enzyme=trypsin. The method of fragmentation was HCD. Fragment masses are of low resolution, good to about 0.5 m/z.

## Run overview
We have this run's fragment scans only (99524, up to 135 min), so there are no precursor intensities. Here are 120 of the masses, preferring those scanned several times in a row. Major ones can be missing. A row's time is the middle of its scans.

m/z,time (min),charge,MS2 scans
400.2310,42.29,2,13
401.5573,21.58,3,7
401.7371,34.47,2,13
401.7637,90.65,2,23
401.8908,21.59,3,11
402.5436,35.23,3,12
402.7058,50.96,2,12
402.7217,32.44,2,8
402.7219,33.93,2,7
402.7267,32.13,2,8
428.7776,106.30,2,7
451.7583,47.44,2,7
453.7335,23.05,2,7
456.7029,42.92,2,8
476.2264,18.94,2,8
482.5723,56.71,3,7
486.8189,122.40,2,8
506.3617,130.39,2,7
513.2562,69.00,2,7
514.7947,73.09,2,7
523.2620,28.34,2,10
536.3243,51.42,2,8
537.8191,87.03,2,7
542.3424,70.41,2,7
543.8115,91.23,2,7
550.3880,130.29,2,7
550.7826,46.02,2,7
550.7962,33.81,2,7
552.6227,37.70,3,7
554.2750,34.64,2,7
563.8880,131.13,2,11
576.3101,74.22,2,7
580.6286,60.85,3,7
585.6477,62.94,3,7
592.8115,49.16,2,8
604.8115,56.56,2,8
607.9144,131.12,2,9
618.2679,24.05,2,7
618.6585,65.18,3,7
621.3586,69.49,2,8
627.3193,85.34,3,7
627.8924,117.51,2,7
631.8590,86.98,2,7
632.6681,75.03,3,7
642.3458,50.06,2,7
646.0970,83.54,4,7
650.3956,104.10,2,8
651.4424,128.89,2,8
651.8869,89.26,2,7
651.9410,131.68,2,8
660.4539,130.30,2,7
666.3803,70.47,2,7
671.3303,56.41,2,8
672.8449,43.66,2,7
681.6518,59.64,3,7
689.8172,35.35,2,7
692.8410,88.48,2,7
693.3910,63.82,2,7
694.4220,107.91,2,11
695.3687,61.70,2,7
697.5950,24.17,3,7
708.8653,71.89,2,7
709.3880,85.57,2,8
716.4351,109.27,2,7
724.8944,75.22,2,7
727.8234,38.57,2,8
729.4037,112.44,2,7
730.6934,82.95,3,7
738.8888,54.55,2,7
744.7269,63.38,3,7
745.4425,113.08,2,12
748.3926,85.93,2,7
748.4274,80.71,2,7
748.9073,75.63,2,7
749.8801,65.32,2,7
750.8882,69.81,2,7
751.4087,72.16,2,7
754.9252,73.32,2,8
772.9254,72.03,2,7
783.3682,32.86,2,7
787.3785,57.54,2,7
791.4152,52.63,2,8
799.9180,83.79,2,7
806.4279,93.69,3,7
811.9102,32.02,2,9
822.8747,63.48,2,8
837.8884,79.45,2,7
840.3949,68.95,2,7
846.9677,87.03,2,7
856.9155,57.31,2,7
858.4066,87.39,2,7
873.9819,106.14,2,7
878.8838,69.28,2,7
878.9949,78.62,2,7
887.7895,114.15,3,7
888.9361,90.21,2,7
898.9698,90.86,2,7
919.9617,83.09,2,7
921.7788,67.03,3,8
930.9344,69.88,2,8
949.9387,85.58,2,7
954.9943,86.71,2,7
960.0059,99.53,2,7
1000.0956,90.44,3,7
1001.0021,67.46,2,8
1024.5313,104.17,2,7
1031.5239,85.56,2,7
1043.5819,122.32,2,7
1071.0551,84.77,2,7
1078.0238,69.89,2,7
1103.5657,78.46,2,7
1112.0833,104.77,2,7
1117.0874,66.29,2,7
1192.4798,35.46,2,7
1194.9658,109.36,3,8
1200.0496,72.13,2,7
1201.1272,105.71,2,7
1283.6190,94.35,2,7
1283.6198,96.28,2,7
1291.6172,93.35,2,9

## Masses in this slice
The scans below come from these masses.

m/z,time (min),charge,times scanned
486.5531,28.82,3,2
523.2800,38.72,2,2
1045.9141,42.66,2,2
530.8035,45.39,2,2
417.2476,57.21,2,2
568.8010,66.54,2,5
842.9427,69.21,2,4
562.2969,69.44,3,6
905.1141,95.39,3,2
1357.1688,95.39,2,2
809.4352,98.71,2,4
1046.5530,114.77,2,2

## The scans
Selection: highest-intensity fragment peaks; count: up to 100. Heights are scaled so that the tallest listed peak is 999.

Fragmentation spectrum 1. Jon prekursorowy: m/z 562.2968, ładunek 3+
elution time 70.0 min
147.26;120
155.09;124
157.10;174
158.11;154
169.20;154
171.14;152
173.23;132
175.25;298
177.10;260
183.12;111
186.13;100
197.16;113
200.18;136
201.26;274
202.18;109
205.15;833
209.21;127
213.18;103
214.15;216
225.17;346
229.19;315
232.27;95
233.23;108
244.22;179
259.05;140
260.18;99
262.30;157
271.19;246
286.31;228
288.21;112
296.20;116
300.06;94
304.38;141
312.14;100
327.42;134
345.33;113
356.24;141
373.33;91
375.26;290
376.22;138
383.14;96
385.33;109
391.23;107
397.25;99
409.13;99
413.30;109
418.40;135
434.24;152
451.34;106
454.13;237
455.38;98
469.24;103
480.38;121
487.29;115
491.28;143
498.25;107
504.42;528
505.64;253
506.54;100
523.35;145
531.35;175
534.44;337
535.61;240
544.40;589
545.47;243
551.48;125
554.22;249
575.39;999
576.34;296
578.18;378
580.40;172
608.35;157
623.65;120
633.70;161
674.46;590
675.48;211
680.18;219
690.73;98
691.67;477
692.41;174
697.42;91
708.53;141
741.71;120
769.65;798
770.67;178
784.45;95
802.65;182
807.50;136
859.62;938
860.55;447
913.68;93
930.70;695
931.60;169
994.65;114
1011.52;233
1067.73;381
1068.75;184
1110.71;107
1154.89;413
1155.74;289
Interpretation: FGVNLSHAGQVAELSR
Match confidence: 99%
Fragment assignments:
  175.25 y1
  205.15 b2
  244.22 y2-H2O
  262.30 y2
  286.31 b3-H2O
  304.38 b3
  375.26 y3
  418.40 b4
  504.42 y4
  531.35 b5
  534.44 y10(2+)
  575.39 y5
  576.34 y5+i
  578.18 y11(2+)
  674.46 y6
  675.48 y6+i
  691.67 y13(2+)
  769.65 y15(2+)
  802.65 y7
  859.62 y8
  860.55 y8+i
  930.70 y9
  931.60 y9+i
  1067.73 y10
  1068.75 y10+i
  1110.71 b11
  1154.89 y11
  1155.74 y11+i

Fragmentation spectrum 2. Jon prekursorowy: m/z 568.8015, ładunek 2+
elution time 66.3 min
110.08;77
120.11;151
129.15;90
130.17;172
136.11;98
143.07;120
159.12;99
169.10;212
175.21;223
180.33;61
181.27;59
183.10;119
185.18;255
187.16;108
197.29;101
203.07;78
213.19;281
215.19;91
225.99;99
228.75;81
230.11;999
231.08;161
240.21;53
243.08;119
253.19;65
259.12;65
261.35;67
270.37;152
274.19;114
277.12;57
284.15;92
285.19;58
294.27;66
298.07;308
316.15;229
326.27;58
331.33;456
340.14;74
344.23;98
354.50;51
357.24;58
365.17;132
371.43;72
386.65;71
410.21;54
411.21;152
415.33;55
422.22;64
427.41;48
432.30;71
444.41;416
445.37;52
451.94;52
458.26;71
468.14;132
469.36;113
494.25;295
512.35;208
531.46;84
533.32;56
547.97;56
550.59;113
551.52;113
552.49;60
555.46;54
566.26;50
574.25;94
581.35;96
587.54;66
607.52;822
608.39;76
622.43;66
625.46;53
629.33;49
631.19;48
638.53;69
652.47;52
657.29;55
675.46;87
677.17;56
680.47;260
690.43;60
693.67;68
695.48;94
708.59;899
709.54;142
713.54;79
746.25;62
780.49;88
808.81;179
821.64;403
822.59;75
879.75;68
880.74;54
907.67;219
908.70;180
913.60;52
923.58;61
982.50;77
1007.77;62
Interpretation: EGELTYLGVR
Match confidence: 99%
Fragment assignments:
  136.11 immonium Y
  159.12 a2
  169.10 b2-H2O
  175.21 y1
  187.16 b2
  274.19 y2
  298.07 b3-H2O
  316.15 b3
  331.33 y3
  411.21 b4-H2O or y7(2+)
  427.41 y4-NH3
  444.41 y4
  445.37 y4+i
  512.35 b5-H2O
  607.52 y5
  608.39 y5+i
  675.46 b6-H2O
  690.43 y6-H2O
  708.59 y6
  709.54 y6+i
  821.64 y7
  822.59 y7+i

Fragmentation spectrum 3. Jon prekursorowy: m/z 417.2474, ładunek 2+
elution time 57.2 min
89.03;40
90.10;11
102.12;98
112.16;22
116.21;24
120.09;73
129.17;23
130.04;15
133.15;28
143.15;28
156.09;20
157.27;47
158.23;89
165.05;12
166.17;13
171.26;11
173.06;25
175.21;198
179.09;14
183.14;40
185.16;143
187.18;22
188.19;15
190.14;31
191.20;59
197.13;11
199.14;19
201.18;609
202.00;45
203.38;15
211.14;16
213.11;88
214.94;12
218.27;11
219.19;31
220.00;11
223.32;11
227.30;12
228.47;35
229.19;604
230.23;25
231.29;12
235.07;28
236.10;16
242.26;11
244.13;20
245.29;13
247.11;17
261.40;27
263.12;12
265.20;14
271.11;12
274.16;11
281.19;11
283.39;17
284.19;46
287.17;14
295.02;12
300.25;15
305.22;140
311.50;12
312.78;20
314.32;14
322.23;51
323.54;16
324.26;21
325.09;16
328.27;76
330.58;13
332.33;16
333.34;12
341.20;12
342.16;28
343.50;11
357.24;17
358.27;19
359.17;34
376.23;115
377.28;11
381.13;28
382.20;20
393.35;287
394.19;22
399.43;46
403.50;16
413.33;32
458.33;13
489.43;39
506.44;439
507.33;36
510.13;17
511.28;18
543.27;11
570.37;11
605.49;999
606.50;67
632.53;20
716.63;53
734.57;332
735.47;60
Interpretation: VEVIAFR
Match confidence: 95%
Fragment assignments:
  120.09 immonium F
  157.27 y1-H2O
  158.23 y1-NH3
  175.21 y1
  201.18 a2
  229.19 b2
  305.22 y2-NH3
  322.23 y2
  328.27 b3
  376.23 y3-NH3
  377.28 y3-NH3+i
  393.35 y3
  394.19 y3+i
  413.33 a4
  489.43 y4-NH3
  506.44 y4
  507.33 y4+i
  605.49 y5
  606.50 y5+i
  734.57 y6
  735.47 y6+i

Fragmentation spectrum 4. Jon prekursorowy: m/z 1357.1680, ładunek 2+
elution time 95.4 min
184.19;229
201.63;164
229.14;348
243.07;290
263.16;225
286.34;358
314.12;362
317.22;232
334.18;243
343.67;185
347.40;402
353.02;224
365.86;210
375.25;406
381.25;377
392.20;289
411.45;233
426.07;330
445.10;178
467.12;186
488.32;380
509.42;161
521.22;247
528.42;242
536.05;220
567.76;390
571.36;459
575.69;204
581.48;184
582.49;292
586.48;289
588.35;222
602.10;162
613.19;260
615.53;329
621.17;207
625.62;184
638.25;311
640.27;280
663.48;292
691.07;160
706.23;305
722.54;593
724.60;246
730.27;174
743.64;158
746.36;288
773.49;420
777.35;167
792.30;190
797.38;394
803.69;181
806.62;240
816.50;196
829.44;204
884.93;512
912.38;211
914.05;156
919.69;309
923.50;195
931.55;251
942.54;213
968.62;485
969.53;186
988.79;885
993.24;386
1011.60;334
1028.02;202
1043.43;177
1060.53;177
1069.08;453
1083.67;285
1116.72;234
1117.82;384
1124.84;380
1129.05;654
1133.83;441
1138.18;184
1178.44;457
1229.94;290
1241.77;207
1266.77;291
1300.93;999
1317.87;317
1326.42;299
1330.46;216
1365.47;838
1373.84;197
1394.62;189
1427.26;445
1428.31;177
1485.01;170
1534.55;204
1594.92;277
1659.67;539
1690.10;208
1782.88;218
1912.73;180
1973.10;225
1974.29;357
Interpretation: IEEVAAAGGEQGATEALQGQIDDLTAR
Match confidence: 90%
Fragment assignments:
  243.07 b2
  347.40 y3
  575.69 y5
  803.69 y7
  931.55 y8
  988.79 y9
  1116.72 y10
  1229.94 y11
  1266.77 b14-H2O
  1300.93 y12
  1485.01 b16
  1782.88 b19
  1973.10 y19

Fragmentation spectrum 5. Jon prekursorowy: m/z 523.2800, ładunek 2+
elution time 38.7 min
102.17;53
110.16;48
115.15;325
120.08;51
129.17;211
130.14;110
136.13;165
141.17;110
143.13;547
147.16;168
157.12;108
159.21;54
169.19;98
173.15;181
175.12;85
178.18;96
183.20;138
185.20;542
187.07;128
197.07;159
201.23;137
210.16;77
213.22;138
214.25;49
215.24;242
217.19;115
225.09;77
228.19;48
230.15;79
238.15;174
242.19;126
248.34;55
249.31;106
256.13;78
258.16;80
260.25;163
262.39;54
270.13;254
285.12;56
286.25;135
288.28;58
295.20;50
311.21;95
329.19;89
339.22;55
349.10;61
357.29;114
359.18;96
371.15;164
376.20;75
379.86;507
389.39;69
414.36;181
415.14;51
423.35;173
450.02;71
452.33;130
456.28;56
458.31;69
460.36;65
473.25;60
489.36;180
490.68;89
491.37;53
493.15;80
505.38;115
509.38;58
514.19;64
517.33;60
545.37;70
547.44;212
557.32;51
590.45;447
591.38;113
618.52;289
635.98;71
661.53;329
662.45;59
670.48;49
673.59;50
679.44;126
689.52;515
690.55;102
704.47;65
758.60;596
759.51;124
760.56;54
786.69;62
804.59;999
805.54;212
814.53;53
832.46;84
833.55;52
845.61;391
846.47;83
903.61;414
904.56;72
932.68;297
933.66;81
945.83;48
Interpretation: AAVDAASAELK
Match confidence: 99%
Fragment assignments:
  115.15 a2
  129.17 y1-H2O
  143.13 b2
  147.16 y1
  242.19 b3
  260.25 y2
  339.22 b4-H2O
  357.29 b4
  389.39 y3
  452.33 y9(2+)
  460.36 y4
  547.44 y5
  618.52 y6
  689.52 y7
  690.55 y7+i
  804.59 y8
  805.54 y8+i
  903.61 y9
  904.56 y9+i

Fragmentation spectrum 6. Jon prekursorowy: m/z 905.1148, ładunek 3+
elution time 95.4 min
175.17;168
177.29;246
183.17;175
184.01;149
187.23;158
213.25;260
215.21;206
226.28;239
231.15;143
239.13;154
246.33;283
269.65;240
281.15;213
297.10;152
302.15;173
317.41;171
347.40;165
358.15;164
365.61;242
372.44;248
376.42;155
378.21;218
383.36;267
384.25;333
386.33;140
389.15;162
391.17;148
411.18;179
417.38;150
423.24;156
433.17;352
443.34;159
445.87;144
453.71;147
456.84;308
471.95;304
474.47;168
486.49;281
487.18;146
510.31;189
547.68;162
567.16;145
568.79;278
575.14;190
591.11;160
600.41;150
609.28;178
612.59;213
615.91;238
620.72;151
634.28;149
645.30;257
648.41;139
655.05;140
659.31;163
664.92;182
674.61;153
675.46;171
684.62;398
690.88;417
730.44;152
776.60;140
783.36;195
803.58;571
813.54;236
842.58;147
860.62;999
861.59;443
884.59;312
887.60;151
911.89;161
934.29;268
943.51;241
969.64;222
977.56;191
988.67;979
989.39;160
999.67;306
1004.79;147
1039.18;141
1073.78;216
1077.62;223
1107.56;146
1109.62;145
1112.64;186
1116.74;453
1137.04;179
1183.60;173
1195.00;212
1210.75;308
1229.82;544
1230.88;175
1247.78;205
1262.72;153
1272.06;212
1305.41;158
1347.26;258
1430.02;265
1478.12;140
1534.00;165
The same neutral mass as scan 4, at another charge and at about the same time. Recurring here: that scan's y3, y7, y9, y10 and y11.
Interpretation: IEEVAAAGGEQGATEALQGQIDDLTAR
Match confidence: 99%
Fragment assignments:
  175.17 y1
  215.21 a2
  246.33 y2
  347.40 y3
  372.44 b3
  684.62 b7
  803.58 y7
  988.67 y9
  1112.64 b12
  1116.74 y10
  1229.82 y11
  1230.88 y11+i
  1430.02 y13

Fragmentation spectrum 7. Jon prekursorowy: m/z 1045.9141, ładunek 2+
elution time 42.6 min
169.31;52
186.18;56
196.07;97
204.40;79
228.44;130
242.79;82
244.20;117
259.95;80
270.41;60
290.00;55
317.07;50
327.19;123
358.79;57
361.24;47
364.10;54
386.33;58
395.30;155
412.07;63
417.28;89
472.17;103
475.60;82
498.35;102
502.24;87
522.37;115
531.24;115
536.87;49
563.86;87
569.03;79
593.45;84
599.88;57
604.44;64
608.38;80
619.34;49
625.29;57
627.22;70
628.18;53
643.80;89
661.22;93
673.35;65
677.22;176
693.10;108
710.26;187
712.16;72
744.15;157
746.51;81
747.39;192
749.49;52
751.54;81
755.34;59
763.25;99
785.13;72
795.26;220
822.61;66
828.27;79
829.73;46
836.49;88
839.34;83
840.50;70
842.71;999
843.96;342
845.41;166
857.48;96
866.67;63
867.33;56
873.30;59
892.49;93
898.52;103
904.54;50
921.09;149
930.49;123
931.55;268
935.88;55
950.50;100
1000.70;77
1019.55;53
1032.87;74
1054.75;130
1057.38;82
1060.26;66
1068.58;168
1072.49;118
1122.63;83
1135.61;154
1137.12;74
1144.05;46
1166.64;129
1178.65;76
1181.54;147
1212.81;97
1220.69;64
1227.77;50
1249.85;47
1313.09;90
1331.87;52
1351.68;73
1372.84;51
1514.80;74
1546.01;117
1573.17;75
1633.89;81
Interpretation: no reliable match

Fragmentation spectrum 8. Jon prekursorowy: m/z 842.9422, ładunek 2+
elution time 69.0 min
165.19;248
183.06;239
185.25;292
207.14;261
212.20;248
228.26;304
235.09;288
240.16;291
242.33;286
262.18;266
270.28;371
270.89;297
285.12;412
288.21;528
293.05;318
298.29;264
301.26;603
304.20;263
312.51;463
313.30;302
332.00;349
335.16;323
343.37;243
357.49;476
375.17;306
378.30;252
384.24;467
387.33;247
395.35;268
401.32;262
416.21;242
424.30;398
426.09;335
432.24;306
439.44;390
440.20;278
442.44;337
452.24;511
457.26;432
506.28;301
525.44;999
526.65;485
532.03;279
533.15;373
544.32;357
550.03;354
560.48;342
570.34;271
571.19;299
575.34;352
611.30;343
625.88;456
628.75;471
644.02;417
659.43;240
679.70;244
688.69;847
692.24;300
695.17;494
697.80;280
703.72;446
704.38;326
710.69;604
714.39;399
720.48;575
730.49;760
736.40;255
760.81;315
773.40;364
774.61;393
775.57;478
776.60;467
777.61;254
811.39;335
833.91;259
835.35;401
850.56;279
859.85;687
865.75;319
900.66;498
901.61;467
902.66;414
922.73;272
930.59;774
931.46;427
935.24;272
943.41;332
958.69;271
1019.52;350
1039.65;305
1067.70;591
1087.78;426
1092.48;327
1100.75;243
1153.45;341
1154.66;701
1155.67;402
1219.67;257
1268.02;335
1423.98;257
The same neutral mass as scan 1, at another charge. Recurring here: that scan's b3, y2, y3, y5, y9, y10 and y11.
Interpretation: FGVNLSHAGQVAELSR
Match confidence: 99%
Fragment assignments:
  262.18 y2
  304.20 b3
  375.17 y3
  401.32 b4-NH3
  575.34 y5
  833.91 prec-H2O(2+)
  930.59 y9
  931.46 y9+i
  1067.70 y10
  1154.66 y11
  1155.67 y11+i
  1268.02 y12
  1423.98 b14

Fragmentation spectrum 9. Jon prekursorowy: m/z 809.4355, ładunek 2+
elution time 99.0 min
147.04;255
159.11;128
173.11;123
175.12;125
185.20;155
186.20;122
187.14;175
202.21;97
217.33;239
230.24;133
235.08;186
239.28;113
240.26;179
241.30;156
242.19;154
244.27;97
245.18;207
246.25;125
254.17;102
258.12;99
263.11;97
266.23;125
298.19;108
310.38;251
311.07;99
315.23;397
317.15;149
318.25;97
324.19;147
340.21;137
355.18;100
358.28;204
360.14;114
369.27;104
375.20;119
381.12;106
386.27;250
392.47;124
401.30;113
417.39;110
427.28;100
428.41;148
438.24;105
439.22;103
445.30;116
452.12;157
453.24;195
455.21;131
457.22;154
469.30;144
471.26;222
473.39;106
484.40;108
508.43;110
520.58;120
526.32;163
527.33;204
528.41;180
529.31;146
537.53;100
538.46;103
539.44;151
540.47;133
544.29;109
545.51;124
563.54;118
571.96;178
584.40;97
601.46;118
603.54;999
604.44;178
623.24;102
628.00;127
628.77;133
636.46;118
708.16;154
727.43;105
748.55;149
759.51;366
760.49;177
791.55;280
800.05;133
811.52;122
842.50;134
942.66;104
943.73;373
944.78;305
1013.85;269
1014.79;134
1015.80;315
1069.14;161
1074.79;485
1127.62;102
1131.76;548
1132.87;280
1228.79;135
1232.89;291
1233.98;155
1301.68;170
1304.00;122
Interpretation: GEQATGPFAGVPFLVK
Match confidence: 99%
Fragment assignments:
  147.04 y1
  159.11 a2
  187.14 b2
  298.19 b3-NH3
  315.23 b3
  358.28 a4
  369.27 b4-NH3
  386.27 b4
  469.30 b5-H2O
  526.32 b6-H2O
  527.33 b6-NH3
  544.29 b6
  603.54 y5
  604.44 y5+i
  623.24 b7-H2O
  759.51 y7
  760.49 y7+i
  842.50 b9-NH3
  1015.80 b11
  1074.79 y10
  1131.76 y11
  1132.87 y11+i
  1232.89 y12
  1233.98 y12+i
  1304.00 y13

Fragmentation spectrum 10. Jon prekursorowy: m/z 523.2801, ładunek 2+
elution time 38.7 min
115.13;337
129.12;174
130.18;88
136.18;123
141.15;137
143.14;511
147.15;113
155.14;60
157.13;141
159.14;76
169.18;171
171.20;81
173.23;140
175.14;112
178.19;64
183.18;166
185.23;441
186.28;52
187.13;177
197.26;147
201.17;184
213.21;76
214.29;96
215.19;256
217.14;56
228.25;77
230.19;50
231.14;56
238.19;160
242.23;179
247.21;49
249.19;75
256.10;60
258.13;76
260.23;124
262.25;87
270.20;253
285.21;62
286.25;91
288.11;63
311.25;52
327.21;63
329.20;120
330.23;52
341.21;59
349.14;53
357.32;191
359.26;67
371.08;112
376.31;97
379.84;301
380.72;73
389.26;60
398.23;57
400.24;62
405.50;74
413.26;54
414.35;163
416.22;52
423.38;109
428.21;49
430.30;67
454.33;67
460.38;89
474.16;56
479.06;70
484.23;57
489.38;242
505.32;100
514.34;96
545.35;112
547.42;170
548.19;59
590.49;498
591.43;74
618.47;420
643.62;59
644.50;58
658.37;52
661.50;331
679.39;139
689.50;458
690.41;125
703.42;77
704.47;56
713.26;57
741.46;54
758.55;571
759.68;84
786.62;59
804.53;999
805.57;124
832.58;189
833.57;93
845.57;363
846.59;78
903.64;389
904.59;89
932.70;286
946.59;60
Same precursor as scan 5 and at about the same time. The peaks in common include that scan's y2, y3, y4, y5, y6, y7, y8 and y9.
Interpretation: AAVDAASAELK
Match confidence: 99%
Fragment assignments:
  115.13 a2
  129.12 y1-H2O
  143.14 b2
  147.15 y1
  214.29 a3
  242.23 b3
  260.23 y2
  329.20 a4
  357.32 b4
  389.26 y3
  460.38 y4
  514.34 prec-H2O(2+)
  547.42 y5
  618.47 y6
  689.50 y7
  690.41 y7+i
  804.53 y8
  805.57 y8+i
  903.64 y9
  904.59 y9+i

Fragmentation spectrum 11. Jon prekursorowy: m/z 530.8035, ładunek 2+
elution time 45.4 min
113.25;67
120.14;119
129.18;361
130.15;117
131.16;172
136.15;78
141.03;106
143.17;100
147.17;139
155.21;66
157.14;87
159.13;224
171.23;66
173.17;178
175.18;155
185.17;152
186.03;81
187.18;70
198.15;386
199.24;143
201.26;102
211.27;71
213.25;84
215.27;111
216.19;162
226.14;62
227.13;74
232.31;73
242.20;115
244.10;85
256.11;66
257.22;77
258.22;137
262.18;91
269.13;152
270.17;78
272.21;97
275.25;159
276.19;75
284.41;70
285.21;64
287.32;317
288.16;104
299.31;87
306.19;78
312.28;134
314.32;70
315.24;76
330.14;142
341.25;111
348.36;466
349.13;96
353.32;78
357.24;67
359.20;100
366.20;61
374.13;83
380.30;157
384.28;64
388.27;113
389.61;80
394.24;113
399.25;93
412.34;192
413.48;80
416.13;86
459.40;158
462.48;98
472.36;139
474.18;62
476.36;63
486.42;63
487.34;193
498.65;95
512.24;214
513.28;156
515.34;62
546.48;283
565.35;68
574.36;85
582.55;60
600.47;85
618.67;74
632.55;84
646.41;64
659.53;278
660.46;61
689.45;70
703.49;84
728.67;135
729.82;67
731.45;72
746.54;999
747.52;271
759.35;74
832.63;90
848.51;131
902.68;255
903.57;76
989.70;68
Interpretation: ASGVSLSAIQK
Match confidence: 99%
Fragment assignments:
  129.18 y1-H2O
  131.16 a2
  147.17 y1
  159.13 b2
  198.15 b3-H2O
  216.19 b3
  257.22 y2-H2O
  258.22 y2-NH3
  275.25 y2
  287.32 a4
  315.24 b4
  384.28 b5-H2O
  388.27 y3
  459.40 y4
  515.34 b6
  546.48 y5
  659.53 y6
  660.46 y6+i
  746.54 y7
  747.52 y7+i
  902.68 y9
  903.57 y9+i
  989.70 y10

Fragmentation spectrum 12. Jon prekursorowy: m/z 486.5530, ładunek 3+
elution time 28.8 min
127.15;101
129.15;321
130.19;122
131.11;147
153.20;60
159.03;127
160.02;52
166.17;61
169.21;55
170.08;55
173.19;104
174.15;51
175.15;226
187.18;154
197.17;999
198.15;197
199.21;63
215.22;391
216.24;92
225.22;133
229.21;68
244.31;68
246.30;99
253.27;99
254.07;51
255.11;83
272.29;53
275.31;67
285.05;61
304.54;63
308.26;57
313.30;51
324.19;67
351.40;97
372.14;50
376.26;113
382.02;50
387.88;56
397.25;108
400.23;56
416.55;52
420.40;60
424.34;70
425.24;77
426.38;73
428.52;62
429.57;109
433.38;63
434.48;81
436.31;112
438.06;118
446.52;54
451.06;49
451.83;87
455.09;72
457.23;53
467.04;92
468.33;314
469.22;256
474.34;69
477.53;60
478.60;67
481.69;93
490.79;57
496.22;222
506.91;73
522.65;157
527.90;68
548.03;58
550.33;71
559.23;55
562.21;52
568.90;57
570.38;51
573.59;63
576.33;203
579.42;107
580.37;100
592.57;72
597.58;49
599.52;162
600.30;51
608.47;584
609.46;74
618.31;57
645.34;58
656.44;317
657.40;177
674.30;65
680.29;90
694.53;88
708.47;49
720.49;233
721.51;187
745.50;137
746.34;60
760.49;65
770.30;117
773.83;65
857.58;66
Interpretation: EIGDADHGLNM(ox)NR
Match confidence: 99%
Fragment assignments:
  175.15 y1
  215.22 a2
  225.22 b2-H2O
  397.25 b4-H2O
  429.57 y7(2+)
  436.31 y3
  468.33 b5-H2O
  522.65 y9(2+)
  550.33 y4
  576.33 b11-H2O(2+)
  608.47 y11(2+)
  720.49 y6

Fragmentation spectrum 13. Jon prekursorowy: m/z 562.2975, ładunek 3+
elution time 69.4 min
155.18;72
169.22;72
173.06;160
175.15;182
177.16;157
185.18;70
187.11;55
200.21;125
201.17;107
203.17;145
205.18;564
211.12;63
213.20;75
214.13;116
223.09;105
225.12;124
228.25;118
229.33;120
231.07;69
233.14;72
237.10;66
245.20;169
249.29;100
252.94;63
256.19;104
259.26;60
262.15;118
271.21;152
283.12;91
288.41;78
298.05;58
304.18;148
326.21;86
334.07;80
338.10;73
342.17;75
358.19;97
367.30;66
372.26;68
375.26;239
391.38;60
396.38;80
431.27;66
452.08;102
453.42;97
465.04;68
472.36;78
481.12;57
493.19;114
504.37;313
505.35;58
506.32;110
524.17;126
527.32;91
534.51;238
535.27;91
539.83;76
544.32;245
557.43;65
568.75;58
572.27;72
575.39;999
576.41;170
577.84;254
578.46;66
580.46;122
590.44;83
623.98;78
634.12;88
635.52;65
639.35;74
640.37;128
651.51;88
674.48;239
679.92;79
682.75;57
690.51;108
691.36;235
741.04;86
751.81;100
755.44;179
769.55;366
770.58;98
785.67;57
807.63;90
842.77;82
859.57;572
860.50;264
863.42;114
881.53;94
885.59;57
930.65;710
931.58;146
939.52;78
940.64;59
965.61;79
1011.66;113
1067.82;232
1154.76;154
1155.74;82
The same neutral mass as scan 8, at another charge and at about the same time. Shared peaks include scan 8's b3, y2, y3, y5, y9 and y11.
Interpretation: FGVNLSHAGQVAELSR
Match confidence: 99%
Fragment assignments:
  175.15 y1
  177.16 a2
  187.11 b2-H2O
  205.18 b2
  245.20 y2-NH3
  262.15 y2
  288.41 y5(2+)
  304.18 b3
  375.26 y3
  504.37 y4
  505.35 y4+i
  506.32 b10(2+)
  534.51 y10(2+)
  557.43 y5-H2O
  575.39 y5
  576.41 y5+i
  577.84 y11(2+)
  590.44 a6
  674.48 y6
  691.36 y13(2+)
  741.04 y14(2+)
  755.44 b7
  769.55 y15(2+)
  859.57 y8
  860.50 y8+i
  930.65 y9
  931.58 y9+i
  1011.66 b10
  1154.76 y11
  1155.74 y11+i

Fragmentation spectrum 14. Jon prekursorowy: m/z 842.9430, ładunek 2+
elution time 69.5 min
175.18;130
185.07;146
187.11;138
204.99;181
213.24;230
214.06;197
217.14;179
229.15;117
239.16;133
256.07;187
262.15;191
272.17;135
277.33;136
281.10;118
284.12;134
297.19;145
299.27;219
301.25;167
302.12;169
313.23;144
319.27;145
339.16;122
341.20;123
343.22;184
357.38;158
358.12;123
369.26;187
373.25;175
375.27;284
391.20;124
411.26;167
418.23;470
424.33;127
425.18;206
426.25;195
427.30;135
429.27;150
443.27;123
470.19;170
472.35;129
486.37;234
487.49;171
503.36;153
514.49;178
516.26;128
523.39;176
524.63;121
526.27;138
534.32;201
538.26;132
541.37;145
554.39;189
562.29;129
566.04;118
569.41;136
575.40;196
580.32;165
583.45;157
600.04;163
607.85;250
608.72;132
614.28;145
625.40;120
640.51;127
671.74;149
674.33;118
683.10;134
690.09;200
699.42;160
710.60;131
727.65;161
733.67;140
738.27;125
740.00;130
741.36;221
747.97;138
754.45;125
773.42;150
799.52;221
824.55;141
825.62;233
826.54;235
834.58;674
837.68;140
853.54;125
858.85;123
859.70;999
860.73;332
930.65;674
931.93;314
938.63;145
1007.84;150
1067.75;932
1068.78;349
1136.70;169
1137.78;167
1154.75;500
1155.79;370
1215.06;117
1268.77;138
The same neutral mass as scan 13, at another charge and at about the same time. Recurring here: scan 13's y1, y2, y3, y5, y6, y8, y9 and y11.
Interpretation: FGVNLSHAGQVAELSR
Match confidence: 99%
Fragment assignments:
  175.18 y1
  187.11 b2-H2O
  262.15 y2
  357.38 y3-H2O
  375.27 y3
  418.23 b4
  503.36 a5
  514.49 b5-NH3
  575.40 y5
  674.33 y6
  826.54 b8
  859.70 y8
  860.73 y8+i
  930.65 y9
  1067.75 y10
  1068.78 y10+i
  1154.75 y11
  1155.79 y11+i

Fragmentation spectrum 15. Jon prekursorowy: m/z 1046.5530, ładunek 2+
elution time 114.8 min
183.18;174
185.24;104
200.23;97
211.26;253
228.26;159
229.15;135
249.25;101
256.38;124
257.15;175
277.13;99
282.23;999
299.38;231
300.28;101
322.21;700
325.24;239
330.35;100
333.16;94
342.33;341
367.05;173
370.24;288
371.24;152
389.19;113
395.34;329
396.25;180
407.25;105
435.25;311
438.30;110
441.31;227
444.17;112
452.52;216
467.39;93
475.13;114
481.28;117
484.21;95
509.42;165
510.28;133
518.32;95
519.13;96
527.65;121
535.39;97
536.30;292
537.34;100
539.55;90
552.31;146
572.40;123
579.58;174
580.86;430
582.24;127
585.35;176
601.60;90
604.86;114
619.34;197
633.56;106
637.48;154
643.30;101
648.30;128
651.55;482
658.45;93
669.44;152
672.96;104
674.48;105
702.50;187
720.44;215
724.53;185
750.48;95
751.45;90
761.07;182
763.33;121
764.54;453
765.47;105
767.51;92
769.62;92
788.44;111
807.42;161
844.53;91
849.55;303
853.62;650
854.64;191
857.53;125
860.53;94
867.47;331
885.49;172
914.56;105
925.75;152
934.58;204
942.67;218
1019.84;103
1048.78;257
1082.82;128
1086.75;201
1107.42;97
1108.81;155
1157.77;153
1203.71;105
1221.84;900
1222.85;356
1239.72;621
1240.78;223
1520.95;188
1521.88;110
Interpretation: SAYLTTTM(ox)GPSIPLALGGAALA
Match confidence: 90%
Fragment assignments:
  185.24 y2-H2O
  322.21 b3
  407.25 a4
  435.25 b4
  441.31 y6-H2O
  518.32 b5-H2O
  536.30 b5
  537.34 b5+i
  572.40 y7
  619.34 b6-H2O
  637.48 b6
  720.44 b7-H2O
  853.62 y10
  854.64 y10+i
  857.53 a8
  867.47 b8-H2O
  885.49 b8
  914.56 a9
  1239.72 b12
  1240.78 b12+i
  1520.95 b15
  1521.88 b15+i

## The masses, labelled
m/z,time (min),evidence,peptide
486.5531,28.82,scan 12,EIGDADHGLNM(ox)NR
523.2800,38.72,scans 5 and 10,AAVDAASAELK
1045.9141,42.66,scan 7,not assigned
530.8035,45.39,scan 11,ASGVSLSAIQK
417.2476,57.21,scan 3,VEVIAFR
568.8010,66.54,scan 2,EGELTYLGVR
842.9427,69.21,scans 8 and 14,FGVNLSHAGQVAELSR
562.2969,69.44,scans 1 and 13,FGVNLSHAGQVAELSR
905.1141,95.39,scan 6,IEEVAAAGGEQGATEALQGQIDDLTAR
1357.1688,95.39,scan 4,IEEVAAAGGEQGATEALQGQIDDLTAR
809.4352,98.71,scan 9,GEQATGPFAGVPFLVK
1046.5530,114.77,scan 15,SAYLTTTM(ox)GPSIPLALGGAALA